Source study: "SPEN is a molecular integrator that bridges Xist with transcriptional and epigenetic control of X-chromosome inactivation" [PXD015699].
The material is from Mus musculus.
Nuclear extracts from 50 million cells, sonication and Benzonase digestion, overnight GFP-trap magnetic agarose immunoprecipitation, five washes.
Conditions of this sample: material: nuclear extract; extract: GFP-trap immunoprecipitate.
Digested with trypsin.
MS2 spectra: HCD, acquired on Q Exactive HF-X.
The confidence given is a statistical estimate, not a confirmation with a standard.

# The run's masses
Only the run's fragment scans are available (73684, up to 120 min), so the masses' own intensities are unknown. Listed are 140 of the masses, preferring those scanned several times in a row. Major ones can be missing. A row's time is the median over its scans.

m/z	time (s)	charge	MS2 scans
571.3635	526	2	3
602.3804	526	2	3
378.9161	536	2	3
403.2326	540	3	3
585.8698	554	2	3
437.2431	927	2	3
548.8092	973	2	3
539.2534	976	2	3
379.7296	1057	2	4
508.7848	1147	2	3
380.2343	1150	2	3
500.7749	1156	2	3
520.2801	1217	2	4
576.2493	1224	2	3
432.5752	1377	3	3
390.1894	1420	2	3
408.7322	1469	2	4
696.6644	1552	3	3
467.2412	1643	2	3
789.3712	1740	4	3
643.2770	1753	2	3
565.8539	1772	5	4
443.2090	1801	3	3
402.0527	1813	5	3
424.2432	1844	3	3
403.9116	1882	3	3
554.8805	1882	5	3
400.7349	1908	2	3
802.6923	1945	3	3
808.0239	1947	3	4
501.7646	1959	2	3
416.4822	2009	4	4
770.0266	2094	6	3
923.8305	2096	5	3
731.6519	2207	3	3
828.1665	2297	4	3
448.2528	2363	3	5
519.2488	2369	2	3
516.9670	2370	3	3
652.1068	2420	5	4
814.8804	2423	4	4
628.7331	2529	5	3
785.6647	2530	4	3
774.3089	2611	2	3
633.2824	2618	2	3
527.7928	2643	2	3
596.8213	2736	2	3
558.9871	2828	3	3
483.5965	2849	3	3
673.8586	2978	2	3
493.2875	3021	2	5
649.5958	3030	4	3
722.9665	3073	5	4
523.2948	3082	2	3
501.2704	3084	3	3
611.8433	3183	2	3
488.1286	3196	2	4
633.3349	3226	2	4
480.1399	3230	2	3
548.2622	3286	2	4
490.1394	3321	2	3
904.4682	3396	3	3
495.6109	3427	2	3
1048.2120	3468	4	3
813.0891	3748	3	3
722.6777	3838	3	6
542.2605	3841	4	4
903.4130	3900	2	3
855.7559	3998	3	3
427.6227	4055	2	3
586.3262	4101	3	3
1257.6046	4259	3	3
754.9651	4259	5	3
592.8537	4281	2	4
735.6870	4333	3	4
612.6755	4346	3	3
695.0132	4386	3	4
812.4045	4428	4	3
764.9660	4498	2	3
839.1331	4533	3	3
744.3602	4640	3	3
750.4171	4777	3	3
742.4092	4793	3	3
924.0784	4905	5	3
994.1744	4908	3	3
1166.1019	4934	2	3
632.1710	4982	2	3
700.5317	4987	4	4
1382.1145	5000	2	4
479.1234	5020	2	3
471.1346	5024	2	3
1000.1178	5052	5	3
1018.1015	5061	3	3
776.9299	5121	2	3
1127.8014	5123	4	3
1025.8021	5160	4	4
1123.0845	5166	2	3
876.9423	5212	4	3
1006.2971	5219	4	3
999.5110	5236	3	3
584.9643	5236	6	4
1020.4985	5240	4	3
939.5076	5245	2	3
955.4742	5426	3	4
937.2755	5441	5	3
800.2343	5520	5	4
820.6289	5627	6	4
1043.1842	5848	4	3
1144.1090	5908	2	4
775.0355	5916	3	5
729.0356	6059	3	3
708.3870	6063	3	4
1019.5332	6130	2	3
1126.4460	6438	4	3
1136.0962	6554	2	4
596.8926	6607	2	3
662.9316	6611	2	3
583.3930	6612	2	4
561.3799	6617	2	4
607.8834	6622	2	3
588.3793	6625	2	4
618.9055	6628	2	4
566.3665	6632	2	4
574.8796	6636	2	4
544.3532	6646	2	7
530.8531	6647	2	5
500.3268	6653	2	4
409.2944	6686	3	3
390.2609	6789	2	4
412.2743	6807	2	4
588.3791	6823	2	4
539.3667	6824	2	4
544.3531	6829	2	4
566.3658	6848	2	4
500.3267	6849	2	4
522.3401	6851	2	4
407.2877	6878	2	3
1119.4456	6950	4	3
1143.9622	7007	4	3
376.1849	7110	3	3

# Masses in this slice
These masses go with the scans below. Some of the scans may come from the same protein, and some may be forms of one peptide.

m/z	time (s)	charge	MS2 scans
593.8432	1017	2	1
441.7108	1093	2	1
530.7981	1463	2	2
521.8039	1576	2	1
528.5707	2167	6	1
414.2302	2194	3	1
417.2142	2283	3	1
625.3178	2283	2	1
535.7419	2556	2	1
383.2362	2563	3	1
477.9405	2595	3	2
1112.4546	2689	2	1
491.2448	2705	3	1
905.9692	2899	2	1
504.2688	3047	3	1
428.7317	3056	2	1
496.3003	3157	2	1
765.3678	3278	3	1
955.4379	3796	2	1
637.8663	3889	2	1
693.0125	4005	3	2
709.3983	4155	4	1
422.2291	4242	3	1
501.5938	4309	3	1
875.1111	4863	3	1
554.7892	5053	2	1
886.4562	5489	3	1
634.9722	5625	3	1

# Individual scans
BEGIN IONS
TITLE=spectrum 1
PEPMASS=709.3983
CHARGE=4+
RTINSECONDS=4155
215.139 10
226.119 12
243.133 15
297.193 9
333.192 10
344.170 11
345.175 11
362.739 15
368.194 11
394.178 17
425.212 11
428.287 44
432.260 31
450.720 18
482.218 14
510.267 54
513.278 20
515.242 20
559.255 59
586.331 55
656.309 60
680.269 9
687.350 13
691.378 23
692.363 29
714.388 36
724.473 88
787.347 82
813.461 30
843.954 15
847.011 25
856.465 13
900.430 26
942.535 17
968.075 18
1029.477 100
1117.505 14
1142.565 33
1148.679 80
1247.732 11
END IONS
Explained peaks: 428.287 y4 | 724.473 y7 | 362.739 y7 2+ | 1148.679 y11 | 1247.732 y12 | 847.011 y16 2+ | 968.075 y18 2+ | 656.309 b6 | 787.347 b7 | 394.178 b7 2+ | 900.430 b8 | 450.720 b8 2+ | 1029.477 b9 | 515.242 b9 2+ | 1142.565 b10 | 843.954 b15 2+ | 215.139 int(LE-CO) | 226.119 int(PQ) | 243.133 int(LE) | 297.193 int(PAK) | 333.192 int(GFK) | 368.194 int(AQPA) | 425.212 int(PQAQ) | 432.260 int(GFKV)
Interpretation: RNAAENMLEILGFKVPQAQPAKPALK
Reliability: fairly high

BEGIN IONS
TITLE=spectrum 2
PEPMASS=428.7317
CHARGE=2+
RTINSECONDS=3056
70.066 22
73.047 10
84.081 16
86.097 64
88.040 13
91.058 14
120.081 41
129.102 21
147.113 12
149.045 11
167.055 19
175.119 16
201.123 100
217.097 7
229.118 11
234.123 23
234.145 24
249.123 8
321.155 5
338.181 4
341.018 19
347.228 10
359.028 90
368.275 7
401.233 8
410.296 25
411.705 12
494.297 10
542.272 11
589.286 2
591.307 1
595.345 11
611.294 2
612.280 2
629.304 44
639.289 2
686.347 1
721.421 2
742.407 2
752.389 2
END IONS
Explained peaks: 147.113 y1 | 234.145 y2 | 347.228 y3 | 494.297 y4 | 595.345 y5 | 742.407 y6 | 129.102 y1-H2O | 234.123 a2 | 84.081 immonium K-NH3 | 86.097 immonium L/I | 120.081 immonium F
Interpretation: NFTFLSK
Reliability: high

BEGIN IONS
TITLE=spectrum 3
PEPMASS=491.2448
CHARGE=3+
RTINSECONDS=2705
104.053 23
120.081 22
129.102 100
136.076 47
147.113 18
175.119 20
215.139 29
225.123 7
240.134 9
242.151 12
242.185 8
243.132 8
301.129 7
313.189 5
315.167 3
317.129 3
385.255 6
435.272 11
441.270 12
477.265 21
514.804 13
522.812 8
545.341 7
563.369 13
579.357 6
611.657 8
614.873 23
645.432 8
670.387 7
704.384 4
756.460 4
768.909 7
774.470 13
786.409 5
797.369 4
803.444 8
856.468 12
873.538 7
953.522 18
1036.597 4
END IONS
Explained peaks: 175.119 y1 | 385.255 y3 | 856.468 y7 | 953.522 y8 | 477.265 y8 2+ | 317.129 b4 | 104.053 immonium M
Interpretation: MGGAMAPPMKDLPR
Reliability: fairly high

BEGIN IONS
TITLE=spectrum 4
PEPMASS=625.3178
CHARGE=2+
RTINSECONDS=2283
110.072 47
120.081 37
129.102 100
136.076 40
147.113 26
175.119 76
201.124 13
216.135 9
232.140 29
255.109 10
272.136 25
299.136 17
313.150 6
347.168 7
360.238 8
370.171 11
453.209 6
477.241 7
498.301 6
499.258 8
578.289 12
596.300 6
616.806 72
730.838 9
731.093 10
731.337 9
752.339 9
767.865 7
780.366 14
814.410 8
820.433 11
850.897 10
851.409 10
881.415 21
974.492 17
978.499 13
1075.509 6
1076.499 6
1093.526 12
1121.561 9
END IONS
Explained peaks: 175.119 y1 | 752.339 y6 | 978.499 y8 | 1093.526 y9 | 272.136 b2 | 498.301 b4 | 814.410 b7 | 1075.509 b9 | 1076.499 y9-NH3 | 255.109 b2-NH3 | 596.300 b5-NH3 | 616.806 precursor-NH3 2+ | 120.081 immonium F
Interpretation: RDLIDNSFNR
Reliability: high

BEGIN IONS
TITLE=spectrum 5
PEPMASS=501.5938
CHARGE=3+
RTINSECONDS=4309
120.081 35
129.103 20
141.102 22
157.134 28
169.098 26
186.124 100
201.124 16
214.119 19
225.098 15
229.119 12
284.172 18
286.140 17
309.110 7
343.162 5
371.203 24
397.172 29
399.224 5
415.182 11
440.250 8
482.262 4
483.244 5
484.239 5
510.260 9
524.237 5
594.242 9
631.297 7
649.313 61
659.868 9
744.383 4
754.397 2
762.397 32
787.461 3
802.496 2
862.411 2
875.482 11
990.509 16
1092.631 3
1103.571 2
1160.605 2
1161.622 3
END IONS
Explained peaks: 284.172 y2 | 371.203 y3 | 649.313 y5 | 762.397 y6 | 875.482 y7 | 990.509 y8 | 1160.605 y10 | 214.119 b2 | 343.162 b3 | 129.103 y1-H2O | 484.239 y4-H2O | 631.297 y5-H2O | 744.383 y6-H2O | 186.124 a2 | 201.124 int(VE-CO) | 225.098 int(SH) | 229.119 int(VE) | 286.140 int(VEG) | 399.224 int(VEGL) | 415.182 int(EGLD) | 120.081 immonium F
Interpretation: NVEGLDLLFMSHK
Reliability: high

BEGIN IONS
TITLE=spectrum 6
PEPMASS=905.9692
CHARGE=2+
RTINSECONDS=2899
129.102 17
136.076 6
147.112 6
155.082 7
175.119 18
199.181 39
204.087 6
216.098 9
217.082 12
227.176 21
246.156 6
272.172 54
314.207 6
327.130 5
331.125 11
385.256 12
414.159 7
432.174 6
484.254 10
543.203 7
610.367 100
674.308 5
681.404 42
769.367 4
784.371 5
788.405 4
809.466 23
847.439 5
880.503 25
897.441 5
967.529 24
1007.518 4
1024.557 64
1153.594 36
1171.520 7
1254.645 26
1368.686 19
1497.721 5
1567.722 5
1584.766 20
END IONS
Explained peaks: 175.119 y1 | 272.172 y2 | 385.256 y3 | 610.367 y5 | 681.404 y6 | 809.466 y7 | 880.503 y8 | 967.529 y9 | 1024.557 y10 | 1153.594 y11 | 1254.645 y12 | 1368.686 y13 | 1497.721 y14 | 1584.766 y15 | 227.176 b2 | 314.207 b3 | 1007.518 y10-NH3 | 1567.722 y15-NH3 | 784.371 y15-NH3 2+ | 769.367 b7-H2O | 199.181 a2 | 216.098 int(NT) | 217.082 int(SE) | 331.125 int(SEN) | 432.174 int(SENT)
Interpretation: LISENTEGSAQAPQLPR
Reliability: high

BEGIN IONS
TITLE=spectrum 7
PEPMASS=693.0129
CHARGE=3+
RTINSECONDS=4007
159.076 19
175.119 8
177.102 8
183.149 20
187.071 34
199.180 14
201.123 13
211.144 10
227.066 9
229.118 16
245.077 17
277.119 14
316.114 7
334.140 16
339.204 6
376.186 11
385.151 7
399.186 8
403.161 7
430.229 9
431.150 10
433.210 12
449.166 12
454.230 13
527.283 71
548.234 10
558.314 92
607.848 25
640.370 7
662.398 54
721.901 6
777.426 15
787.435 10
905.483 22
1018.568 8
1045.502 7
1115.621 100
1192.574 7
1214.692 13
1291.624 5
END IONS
Explained peaks: 175.119 y1 | 662.398 y5 | 777.426 y6 | 905.483 y7 | 1018.568 y8 | 1115.621 y9 | 558.314 y9 2+ | 1214.692 y10 | 607.848 y10 2+ | 721.901 y12 2+ | 187.071 b2 | 316.114 b3 | 159.076 a2 | 183.149 int(PI-CO) | 201.123 int(EV-CO) | 211.144 int(PI) | 227.066 int(DE-H2O) | 229.118 int(EV) | 245.077 int(DE) | 277.119 int(FE) | 334.140 int(GFE) | 339.204 int(PIQ) | 376.186 int(FEV) | 433.210 int(GFEV) | 449.166 int(EDGF) | 454.230 int(PIQD)
Interpretation: ADEDGFEVVPIQDPVKYR
Reliability: high

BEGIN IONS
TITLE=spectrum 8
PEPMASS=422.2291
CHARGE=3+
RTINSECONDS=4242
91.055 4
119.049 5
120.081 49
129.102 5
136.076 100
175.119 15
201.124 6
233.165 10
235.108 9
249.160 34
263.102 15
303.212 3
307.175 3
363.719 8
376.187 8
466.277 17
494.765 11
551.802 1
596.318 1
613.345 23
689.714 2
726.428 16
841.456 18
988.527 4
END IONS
Explained peaks: 175.119 y1 | 303.212 y2 | 466.277 y3 | 613.345 y4 | 307.175 y4 2+ | 726.428 y5 | 363.719 y5 2+ | 841.456 y6 | 988.527 y7 | 494.765 y7 2+ | 596.318 y4-NH3 | 249.160 a2 | 235.108 int(FD-CO) | 263.102 int(FD) | 376.187 int(IFD) | 120.081 immonium F | 136.076 immonium Y
Interpretation: YIFDLFYKR
Reliability: high

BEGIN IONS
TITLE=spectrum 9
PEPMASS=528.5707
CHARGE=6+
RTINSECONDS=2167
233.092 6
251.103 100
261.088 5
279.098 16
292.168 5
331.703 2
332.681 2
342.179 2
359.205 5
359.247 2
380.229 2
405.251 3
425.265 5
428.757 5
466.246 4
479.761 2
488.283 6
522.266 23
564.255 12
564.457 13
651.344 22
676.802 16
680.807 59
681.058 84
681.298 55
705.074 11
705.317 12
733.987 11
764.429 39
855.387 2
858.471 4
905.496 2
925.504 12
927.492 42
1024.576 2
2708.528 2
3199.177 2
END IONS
Explained peaks: no assignments
Interpretation: unknown
Part of the spectrum fits: KYLYEIAR, charge 2, m/z 528.30; its peaks: 292.168 b2 | 405.251 b3 | 488.283 y4 | 651.344 y5 | 764.429 y6 | 927.492 y7

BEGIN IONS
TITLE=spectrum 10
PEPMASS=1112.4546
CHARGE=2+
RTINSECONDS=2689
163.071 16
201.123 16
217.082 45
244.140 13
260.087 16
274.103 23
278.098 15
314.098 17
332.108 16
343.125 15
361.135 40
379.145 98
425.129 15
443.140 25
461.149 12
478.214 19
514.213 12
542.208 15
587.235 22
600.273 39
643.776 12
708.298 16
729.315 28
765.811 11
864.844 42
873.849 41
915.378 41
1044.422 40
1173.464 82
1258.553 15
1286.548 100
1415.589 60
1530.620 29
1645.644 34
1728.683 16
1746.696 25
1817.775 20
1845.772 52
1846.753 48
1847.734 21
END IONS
Explained peaks: 163.071 y2 | 278.098 y3 | 379.145 y4 | 478.214 y5 | 244.140 b2 | 600.273 b6 | 729.315 b7 | 915.378 b9 | 1044.422 b10 | 1173.464 b11 | 587.235 b11 2+ | 1286.548 b12 | 643.776 b12 2+ | 1415.589 b13 | 708.298 b13 2+ | 1530.620 b14 | 765.811 b14 2+ | 1645.644 b15 | 1746.696 b16 | 873.849 b16 2+ | 1845.772 b17 | 260.087 y3-H2O | 361.135 y4-H2O | 1728.683 b16-H2O | 864.844 b16-H2O 2+ | 1258.553 a12 | 1817.775 a17 | 201.123 int(TV) | 217.082 int(DT) | 274.103 int(TN[+0.9840]G) | 314.098 int(SDE-H2O) | 332.108 int(SDE) | 461.149 int(EDDT)
Interpretation: RSGPSDEGEEEIEDDTVTN[+0.9840]GS
Reliability: high

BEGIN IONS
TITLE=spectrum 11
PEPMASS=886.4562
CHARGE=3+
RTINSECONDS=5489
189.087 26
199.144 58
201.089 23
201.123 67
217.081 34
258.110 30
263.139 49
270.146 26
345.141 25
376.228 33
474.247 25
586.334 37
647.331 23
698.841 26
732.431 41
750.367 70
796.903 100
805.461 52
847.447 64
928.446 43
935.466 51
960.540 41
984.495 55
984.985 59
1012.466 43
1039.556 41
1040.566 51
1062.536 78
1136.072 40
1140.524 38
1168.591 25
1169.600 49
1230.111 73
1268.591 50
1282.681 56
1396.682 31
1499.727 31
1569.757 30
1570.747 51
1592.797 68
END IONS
Explained peaks: 750.367 y5 | 1012.466 y7 | 1140.524 y8 | 1268.591 y9 | 1396.682 y10 | 698.841 y10 2+ | 1592.797 y12 | 796.903 y12 2+ | 984.495 y15 2+ | 1062.536 y17 2+ | 1136.072 y18 2+ | 1230.111 y20 2+ | 199.144 b2 | 1168.591 b20 2+ | 189.087 int(ST)
Interpretation: VVSTFGVIFDPVKQQFDWNQFR
Reliability: high

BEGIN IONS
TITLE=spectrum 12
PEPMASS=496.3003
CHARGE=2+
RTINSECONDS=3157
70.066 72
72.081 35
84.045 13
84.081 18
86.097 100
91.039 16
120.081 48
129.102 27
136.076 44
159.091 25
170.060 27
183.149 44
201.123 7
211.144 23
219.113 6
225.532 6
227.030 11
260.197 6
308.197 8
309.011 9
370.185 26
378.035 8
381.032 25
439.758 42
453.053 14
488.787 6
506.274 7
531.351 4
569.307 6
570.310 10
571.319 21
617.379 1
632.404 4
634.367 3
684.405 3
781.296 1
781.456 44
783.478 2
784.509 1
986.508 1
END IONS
Explained peaks: 571.319 y5 | 684.405 y6 | 781.456 y7 | 439.758 y8 2+ | 211.144 b2 | 308.197 b3 | 183.149 a2 | 70.066 immonium P | 72.081 immonium V | 84.045 immonium E-H2O | 86.097 immonium L/I
Interpretation: LPPLPAVER
Reliability: high

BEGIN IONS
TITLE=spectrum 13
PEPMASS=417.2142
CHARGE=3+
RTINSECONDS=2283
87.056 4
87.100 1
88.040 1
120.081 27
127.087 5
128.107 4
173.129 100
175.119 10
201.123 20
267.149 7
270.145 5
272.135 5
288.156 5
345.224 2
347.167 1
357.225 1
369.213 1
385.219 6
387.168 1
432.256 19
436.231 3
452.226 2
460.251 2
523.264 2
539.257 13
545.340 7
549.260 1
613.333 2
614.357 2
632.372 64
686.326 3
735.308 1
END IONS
Explained peaks: 175.119 y1 | 436.231 y3 | 523.264 y4 | 272.135 b2 | 385.219 b3 | 613.333 b5 | 735.308 y6-NH3 | 357.225 a3 | 87.056 immonium N | 88.040 immonium D | 120.081 immonium F
Interpretation: RDLIDNSFNR
Reliability: high

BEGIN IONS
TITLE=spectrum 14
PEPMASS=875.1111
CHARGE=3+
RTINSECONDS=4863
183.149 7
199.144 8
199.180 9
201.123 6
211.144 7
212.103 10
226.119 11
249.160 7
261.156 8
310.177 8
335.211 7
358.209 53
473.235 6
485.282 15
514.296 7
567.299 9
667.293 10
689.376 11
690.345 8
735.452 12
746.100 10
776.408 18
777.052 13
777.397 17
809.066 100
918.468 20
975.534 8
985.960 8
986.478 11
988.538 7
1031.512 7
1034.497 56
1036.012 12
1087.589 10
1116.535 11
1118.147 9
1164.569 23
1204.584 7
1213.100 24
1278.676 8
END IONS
Explained peaks: 261.156 y2 | 358.209 y3 | 473.235 y4 | 1164.569 y20 2+ | 1213.100 y21 2+ | 809.066 y21 3+ | 199.144 b2 | 1278.676 b12 | 1204.584 y21-NH3 2+ | 667.293 int(PPLDED)
Interpretation: VVPPLDEDGRSLLSQMLHYDPNK
Reliability: fairly high

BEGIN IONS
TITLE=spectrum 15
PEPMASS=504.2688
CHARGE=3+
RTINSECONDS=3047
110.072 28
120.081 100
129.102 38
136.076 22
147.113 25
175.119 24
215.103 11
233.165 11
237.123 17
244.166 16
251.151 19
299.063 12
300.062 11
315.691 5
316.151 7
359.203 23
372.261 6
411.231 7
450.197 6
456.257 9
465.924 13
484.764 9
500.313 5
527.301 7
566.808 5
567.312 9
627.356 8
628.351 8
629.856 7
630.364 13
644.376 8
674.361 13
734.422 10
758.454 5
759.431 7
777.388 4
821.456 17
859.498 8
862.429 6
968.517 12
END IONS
Explained peaks: 147.113 y1 | 244.166 y2 | 372.261 y3 | 734.422 y6 | 821.456 y7 | 411.231 y7 2+ | 968.517 y8 | 484.764 y8 2+ | 129.102 y1-H2O | 630.364 y5-NH3 | 359.203 y6-NH3 2+ | 215.103 int(DV) | 316.151 int(TDV) | 450.197 int(SSFQ) | 120.081 immonium F
Interpretation: NTDVLFSSFQKPK
Reliability: high

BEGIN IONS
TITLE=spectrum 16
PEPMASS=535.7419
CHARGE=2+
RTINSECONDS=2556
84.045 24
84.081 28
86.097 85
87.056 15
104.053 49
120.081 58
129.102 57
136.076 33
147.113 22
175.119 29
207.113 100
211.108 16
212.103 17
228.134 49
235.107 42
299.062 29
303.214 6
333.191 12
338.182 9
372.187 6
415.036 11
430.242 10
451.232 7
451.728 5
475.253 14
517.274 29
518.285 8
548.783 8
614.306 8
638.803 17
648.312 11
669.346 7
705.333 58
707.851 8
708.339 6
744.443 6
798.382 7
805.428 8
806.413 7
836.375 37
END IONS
Explained peaks: 175.119 y1 | 430.242 y4 | 517.274 y5 | 648.312 y6 | 705.333 y7 | 836.375 y8 | 235.107 b2 | 207.113 a2 | 104.053 immonium M | 120.081 immonium F
Interpretation: SFMGMSSAPR
Reliability: high

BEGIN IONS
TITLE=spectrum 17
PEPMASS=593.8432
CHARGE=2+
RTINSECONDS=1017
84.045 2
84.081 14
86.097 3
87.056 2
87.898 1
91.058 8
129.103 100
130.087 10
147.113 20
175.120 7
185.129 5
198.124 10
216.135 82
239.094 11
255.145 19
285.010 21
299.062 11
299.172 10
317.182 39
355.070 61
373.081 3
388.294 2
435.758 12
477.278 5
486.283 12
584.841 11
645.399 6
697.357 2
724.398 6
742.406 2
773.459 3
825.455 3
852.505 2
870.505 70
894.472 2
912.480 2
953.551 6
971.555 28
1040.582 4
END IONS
Explained peaks: 147.113 y1 | 388.294 y3 | 645.399 y6 | 773.459 y7 | 870.505 y8 | 435.758 y8 2+ | 971.555 y9 | 486.283 y9 2+ | 216.135 b2 | 317.182 b3 | 912.480 b9 | 1040.582 b10 | 129.103 y1-H2O | 130.087 y1-NH3 | 852.505 y8-H2O | 953.551 y9-H2O | 477.278 y9-H2O 2+ | 198.124 b2-H2O | 299.172 b3-H2O | 894.472 b9-H2O | 584.841 precursor-H2O 2+ | 185.129 int(AL) | 84.045 immonium E-H2O | 84.081 immonium K-NH3 | 86.097 immonium L/I
Interpretation: SKTPQEGALKK
Reliability: high

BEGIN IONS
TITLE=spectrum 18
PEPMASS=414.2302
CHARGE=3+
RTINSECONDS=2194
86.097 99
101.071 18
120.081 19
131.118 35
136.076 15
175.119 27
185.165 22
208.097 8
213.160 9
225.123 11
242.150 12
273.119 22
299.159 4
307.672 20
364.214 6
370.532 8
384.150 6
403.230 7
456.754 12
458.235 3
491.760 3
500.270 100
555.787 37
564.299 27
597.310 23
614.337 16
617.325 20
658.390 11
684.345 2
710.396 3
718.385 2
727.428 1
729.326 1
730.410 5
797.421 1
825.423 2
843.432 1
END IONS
Explained peaks: 175.119 y1 | 614.337 y5 | 307.672 y5 2+ | 727.428 y6 | 364.214 y6 2+ | 456.754 y8 2+ | 500.270 y9 2+ | 564.299 y10 2+ | 242.150 b2 | 597.310 y5-NH3 | 299.159 y5-NH3 2+ | 710.396 y6-NH3 | 491.760 y9-NH3 2+ | 555.787 y10-NH3 2+ | 225.123 b2-NH3 | 273.119 int(QSG) | 86.097 immonium L/I | 101.071 immonium Q
Interpretation: LQSGQIPGRER
Reliability: high

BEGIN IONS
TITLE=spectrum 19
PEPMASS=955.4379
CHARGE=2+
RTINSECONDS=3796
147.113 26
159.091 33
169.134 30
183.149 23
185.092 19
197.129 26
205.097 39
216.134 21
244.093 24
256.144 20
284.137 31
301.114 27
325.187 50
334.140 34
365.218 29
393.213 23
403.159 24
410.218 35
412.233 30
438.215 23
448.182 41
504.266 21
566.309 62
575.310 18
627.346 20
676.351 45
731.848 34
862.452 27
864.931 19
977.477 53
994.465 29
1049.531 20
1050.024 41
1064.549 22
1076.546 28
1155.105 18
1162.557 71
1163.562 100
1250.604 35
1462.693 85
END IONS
Explained peaks: 147.113 y1 | 504.266 y4 | 676.351 y6 | 862.452 y8 | 977.477 y9 | 1076.546 y10 | 1250.604 y12 | 1462.693 y14 | 731.848 y14 2+ | 205.097 b2 | 334.140 b3 | 448.182 b4 | 244.093 int(EN) | 301.114 int(GEN)
Interpretation: FGENPDSSVDSVTADLEK
Reliability: high

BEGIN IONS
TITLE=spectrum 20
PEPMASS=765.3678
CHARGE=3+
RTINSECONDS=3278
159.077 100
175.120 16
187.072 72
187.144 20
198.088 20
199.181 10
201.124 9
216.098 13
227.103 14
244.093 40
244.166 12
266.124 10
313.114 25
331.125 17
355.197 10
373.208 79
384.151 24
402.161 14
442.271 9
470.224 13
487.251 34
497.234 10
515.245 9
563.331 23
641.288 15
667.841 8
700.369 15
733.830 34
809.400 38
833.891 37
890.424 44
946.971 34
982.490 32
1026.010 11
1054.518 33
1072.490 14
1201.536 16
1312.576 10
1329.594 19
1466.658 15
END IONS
Explained peaks: 373.208 y3 | 487.251 y4 | 700.369 y6 | 1072.490 y9 | 1201.536 y10 | 1329.594 y11 | 1466.658 y12 | 733.830 y12 2+ | 833.891 y14 2+ | 890.424 y15 2+ | 946.971 y16 2+ | 982.490 y17 2+ | 1026.010 y18 2+ | 1054.518 y19 2+ | 187.072 b2 | 244.093 b3 | 331.125 b4 | 402.161 b5 | 515.245 b6 | 355.197 y3-H2O | 470.224 y4-NH3 | 1312.576 y11-NH3 | 313.114 b4-H2O | 384.151 b5-H2O | 497.234 b6-H2O | 159.077 a2 | 216.098 a3 | 201.124 int(LS) | 227.103 int(PE) | 266.124 int(HQ)
Interpretation: DAGSALLSLHQEDQENVNPEK
Reliability: high

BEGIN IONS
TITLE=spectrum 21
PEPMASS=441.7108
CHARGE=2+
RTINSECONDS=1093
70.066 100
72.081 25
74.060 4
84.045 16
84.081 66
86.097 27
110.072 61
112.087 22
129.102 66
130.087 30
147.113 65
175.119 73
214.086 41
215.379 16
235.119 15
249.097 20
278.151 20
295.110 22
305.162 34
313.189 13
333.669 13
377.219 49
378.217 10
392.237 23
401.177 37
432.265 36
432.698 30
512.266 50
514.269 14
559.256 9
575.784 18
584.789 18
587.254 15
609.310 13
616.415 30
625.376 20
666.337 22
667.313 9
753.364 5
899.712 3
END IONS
Explained peaks: 147.113 y1 | 278.151 y2 | 512.266 y4 | 609.310 y5 | 305.162 y5 2+ | 666.337 y6 | 333.669 y6 2+ | 753.364 y7 | 129.102 y1-H2O | 130.087 y1-NH3 | 587.254 b6-H2O | 432.698 precursor-H2O 2+ | 70.066 immonium P | 84.045 immonium E-H2O | 84.081 immonium K-NH3 | 110.072 immonium H
Interpretation: ESGPPHMK
Reliability: high

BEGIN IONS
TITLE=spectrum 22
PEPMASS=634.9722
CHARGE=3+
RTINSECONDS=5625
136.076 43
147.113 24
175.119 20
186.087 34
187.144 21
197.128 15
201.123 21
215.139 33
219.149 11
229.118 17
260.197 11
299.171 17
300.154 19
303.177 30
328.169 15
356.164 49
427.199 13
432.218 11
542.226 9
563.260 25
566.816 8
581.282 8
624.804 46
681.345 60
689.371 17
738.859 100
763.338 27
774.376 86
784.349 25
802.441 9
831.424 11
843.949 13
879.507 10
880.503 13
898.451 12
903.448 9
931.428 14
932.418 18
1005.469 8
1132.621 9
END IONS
Explained peaks: 175.119 y1 | 303.177 y2 | 432.218 y3 | 563.260 y4 | 763.338 y6 | 1005.469 y8 | 581.282 y9 2+ | 624.804 y10 2+ | 681.345 y11 2+ | 738.859 y12 2+ | 774.376 y13 2+ | 356.164 b3 | 427.199 b4 | 542.226 b5 | 898.451 b8 | 328.169 a3 | 201.123 int(IS) | 229.118 int(DI) | 300.154 int(LAD)
Interpretation: [-17.0265]-QMLADISRLEAEMEQR
Reliability: high

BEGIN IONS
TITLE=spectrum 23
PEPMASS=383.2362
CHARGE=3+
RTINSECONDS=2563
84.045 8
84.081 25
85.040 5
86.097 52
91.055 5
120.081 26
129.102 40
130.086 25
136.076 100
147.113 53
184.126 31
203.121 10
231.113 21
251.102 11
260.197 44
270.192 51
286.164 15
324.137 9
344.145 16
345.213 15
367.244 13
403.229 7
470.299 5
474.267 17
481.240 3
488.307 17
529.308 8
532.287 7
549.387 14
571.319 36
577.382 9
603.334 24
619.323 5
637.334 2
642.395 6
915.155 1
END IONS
Explained peaks: 403.229 y3 | 474.267 y4 | 571.319 y5 | 286.164 y5 2+ | 270.192 b2 | 367.244 b3 | 184.126 b3 2+ | 577.382 b5 | 549.387 a5 | 84.045 immonium E-H2O | 86.097 immonium L/I
Interpretation: RLPPLPAVER
Reliability: high

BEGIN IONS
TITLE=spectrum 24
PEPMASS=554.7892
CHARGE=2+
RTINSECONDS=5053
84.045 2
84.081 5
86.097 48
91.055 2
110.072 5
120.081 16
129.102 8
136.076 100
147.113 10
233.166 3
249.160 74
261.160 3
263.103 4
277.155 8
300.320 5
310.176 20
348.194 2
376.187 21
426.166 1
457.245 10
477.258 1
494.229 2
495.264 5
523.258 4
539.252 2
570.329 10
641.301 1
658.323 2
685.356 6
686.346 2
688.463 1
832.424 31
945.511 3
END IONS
Against scan 8, this peptide measures about 156.10 Da lighter. Moved by the same mass: that scan's y2 to 147.113 (y1 here), y3 to 310.176 (y2 here), y4 to 457.245 (y3 here), y5 to 570.329 (y4 here), y6 to 685.356 (y5 here).
Explained peaks: 147.113 y1 | 310.176 y2 | 457.245 y3 | 570.329 y4 | 685.356 y5 | 832.424 y6 | 945.511 y7 | 277.155 b2 | 539.252 b4 | 129.102 y1-H2O | 249.160 a2 | 233.166 int(IF-CO) | 261.160 int(IF) | 263.103 int(FD) | 376.187 int(IFD) | 523.258 int(FDLF) | 84.081 immonium K-NH3 | 86.097 immonium L/I | 120.081 immonium F | 136.076 immonium Y
Interpretation: YIFDLFYK
Reliability: high

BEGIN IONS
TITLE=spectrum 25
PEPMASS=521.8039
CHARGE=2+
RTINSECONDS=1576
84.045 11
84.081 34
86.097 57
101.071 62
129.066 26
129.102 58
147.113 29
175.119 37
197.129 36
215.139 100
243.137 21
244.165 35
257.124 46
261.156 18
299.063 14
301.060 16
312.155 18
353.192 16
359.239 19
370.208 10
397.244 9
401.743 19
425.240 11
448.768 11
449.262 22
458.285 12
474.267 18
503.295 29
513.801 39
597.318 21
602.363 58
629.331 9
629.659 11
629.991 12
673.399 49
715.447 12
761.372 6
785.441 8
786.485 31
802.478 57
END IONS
Explained peaks: 175.119 y1 | 359.239 y3 | 474.267 y4 | 602.363 y5 | 673.399 y6 | 786.485 y7 | 129.066 b2 | 257.124 b3 | 370.208 b4 | 448.768 y8-H2O 2+ | 449.262 y8-NH3 2+ | 101.071 a2 | 84.045 immonium Q-NH3 | 84.081 immonium K-NH3 | 86.097 immonium L/I
Interpretation: GAQLAKDIAR
Reliability: high

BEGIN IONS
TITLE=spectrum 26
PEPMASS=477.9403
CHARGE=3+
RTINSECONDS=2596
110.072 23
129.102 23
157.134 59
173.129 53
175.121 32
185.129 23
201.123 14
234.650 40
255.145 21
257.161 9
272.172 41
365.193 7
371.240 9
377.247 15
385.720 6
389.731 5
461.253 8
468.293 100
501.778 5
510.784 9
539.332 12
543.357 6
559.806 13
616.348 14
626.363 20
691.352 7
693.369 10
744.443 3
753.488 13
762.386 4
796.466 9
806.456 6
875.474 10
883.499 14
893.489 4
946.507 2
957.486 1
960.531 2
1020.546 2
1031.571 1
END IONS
Explained peaks: 175.121 y1 | 272.172 y2 | 371.240 y3 | 468.293 y4 | 234.650 y4 2+ | 539.332 y5 | 626.363 y6 | 796.466 y8 | 883.499 y9 | 510.784 y10 2+ | 185.129 b2 | 693.369 b7 | 806.456 b8 | 893.489 b9 | 255.145 y2-NH3 | 389.731 y8-H2O 2+ | 501.778 y10-H2O 2+ | 875.474 b9-H2O | 946.507 b10-H2O | 157.134 a2 | 173.129 int(LS-CO) | 201.123 int(LS) | 365.193 int(LNH) | 110.072 immonium H
Interpretation: ALLNHSGLSAPVPR
Reliability: high

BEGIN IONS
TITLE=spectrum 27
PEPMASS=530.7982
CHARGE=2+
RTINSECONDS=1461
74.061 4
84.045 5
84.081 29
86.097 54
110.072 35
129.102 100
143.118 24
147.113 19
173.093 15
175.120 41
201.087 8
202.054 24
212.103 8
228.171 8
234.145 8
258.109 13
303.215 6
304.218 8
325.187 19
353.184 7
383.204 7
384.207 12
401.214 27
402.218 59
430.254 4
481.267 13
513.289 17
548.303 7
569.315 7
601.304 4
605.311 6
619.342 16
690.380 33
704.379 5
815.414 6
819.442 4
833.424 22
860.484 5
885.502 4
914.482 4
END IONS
Explained peaks: 147.113 y1 | 234.145 y2 | 605.311 y5 | 704.379 y6 | 833.424 y7 | 481.267 y8 2+ | 228.171 b2 | 914.482 b8 | 129.102 y1-H2O | 815.414 y7-H2O | 84.045 immonium E-H2O | 84.081 immonium K-NH3 | 86.097 immonium L/I
Interpretation: VKEVEELSK
Reliability: fairly high

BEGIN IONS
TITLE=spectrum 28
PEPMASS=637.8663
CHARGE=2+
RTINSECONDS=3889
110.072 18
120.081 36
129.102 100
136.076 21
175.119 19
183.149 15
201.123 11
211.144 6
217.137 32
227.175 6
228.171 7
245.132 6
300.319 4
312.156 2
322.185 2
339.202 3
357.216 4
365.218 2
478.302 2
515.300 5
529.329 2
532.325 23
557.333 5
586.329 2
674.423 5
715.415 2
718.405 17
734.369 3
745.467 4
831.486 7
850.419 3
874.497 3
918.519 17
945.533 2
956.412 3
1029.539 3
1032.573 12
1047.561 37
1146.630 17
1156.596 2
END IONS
Explained peaks: 175.119 y1 | 322.185 y2 | 532.325 y4 | 718.405 y5 | 831.486 y6 | 918.519 y7 | 1047.561 y8 | 1146.630 y9 | 228.171 b2 | 357.216 b3 | 557.333 b5 | 515.300 y4-NH3 | 211.144 b2-NH3 | 339.202 b3-H2O | 201.123 int(SL) | 120.081 immonium F
Interpretation: KVESLWPIFR
Reliability: high
Likely also present: MISAEAPVLFAK, charge 2, m/z 638.85; its peaks: 245.132 b2 | 365.218 y3 | 478.302 y4 | 674.423 y6 | 874.497 y8 | 1032.573 y10

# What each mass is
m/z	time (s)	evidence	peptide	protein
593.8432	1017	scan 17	SKTPQEGALKK	Msantd3
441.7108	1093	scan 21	ESGPPHMK	Stau1 (or a close relative)
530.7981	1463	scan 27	VKEVEELSK	Atm
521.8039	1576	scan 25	GAQLAKDIAR	Snrpa1
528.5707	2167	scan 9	unlabelled	-
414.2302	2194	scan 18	LQSGQIPGRER	Snrpa1
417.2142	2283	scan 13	RDLIDNSFNR	Ftsj3
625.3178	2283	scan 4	RDLIDNSFNR	Ftsj3
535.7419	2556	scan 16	SFMGMSSAPR	Chd7
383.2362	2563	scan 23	RLPPLPAVER	Stau1
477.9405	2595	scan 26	ALLNHSGLSAPVPR	Chd7
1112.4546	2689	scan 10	RSGPSDEGEEEIEDDTVTN[+0.9840]GS	Snrpa1
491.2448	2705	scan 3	MGGAMAPPMKDLPR	Chd7
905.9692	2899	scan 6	LISENTEGSAQAPQLPR	Map4k5
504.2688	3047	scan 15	NTDVLFSSFQKPK	Chd7
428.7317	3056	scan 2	NFTFLSK	Chd7
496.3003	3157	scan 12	LPPLPAVER	Stau1
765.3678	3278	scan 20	DAGSALLSLHQEDQENVNPEK	Ccna2
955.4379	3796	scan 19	FGENPDSSVDSVTADLEK	Otud6a
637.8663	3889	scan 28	KVESLWPIFR	Bud31
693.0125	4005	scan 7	ADEDGFEVVPIQDPVKYR	Ftsj3
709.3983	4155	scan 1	RNAAENMLEILGFKVPQAQPAKPALK	Stau1
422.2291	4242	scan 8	YIFDLFYKR	Bud31
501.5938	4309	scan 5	NVEGLDLLFMSHK	Chd7
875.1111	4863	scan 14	VVPPLDEDGRSLLSQMLHYDPNK	Cdk2
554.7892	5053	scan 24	YIFDLFYK	Bud31
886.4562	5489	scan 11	VVSTFGVIFDPVKQQFDWNQFR	Chd7
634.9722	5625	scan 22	[-17.0265]-QMLADISRLEAEMEQR	Otud6a

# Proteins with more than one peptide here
- Scans 1, 12, 21 and 23: 4 peptides of Double-stranded RNA-binding protein Staufen homolog 1 (Stau1, Q9Z108). These scans cover residues 119-126, 163-172 and 252-277 of its 487 residues. 1 of the peptides could also come from a close relative.
- Scans 2, 3, 5, 11, 15, 16 and 26: 7 peptides of Chromodomain-helicase-DNA-binding protein 7 (Chd7, A2AJK6). These scans cover residues 454-463, 1215-1221, 1668-1681, 1967-1988, 2507-2519, 2601-2613 and 2647-2660 of its 2986 residues.
- Scans 4, 7 and 13: 2 peptides of pre-rRNA 2'-O-ribose RNA methyltransferase FTSJ3 (Ftsj3, Q9DBE9). These scans cover residues 635-652 and 673-682 of its 838 residues.
- Scans 8, 24 and 28: 3 peptides of Protein BUD31 homolog (Bud31, Q6PGH1). These scans cover residues 42-51 and 59-67 of its 144 residues.
- Scans 10, 18 and 25: 3 peptides of U2 small nuclear ribonucleoprotein A' (Snrpa1, P57784). These scans cover residues 167-176 and 224-255 of its 255 residues.
- Scans 19 and 22: 2 peptides of OTU domain-containing protein 6A (Otud6a, Q6IE21). These scans cover residues 43-58 and 66-83 of its 290 residues.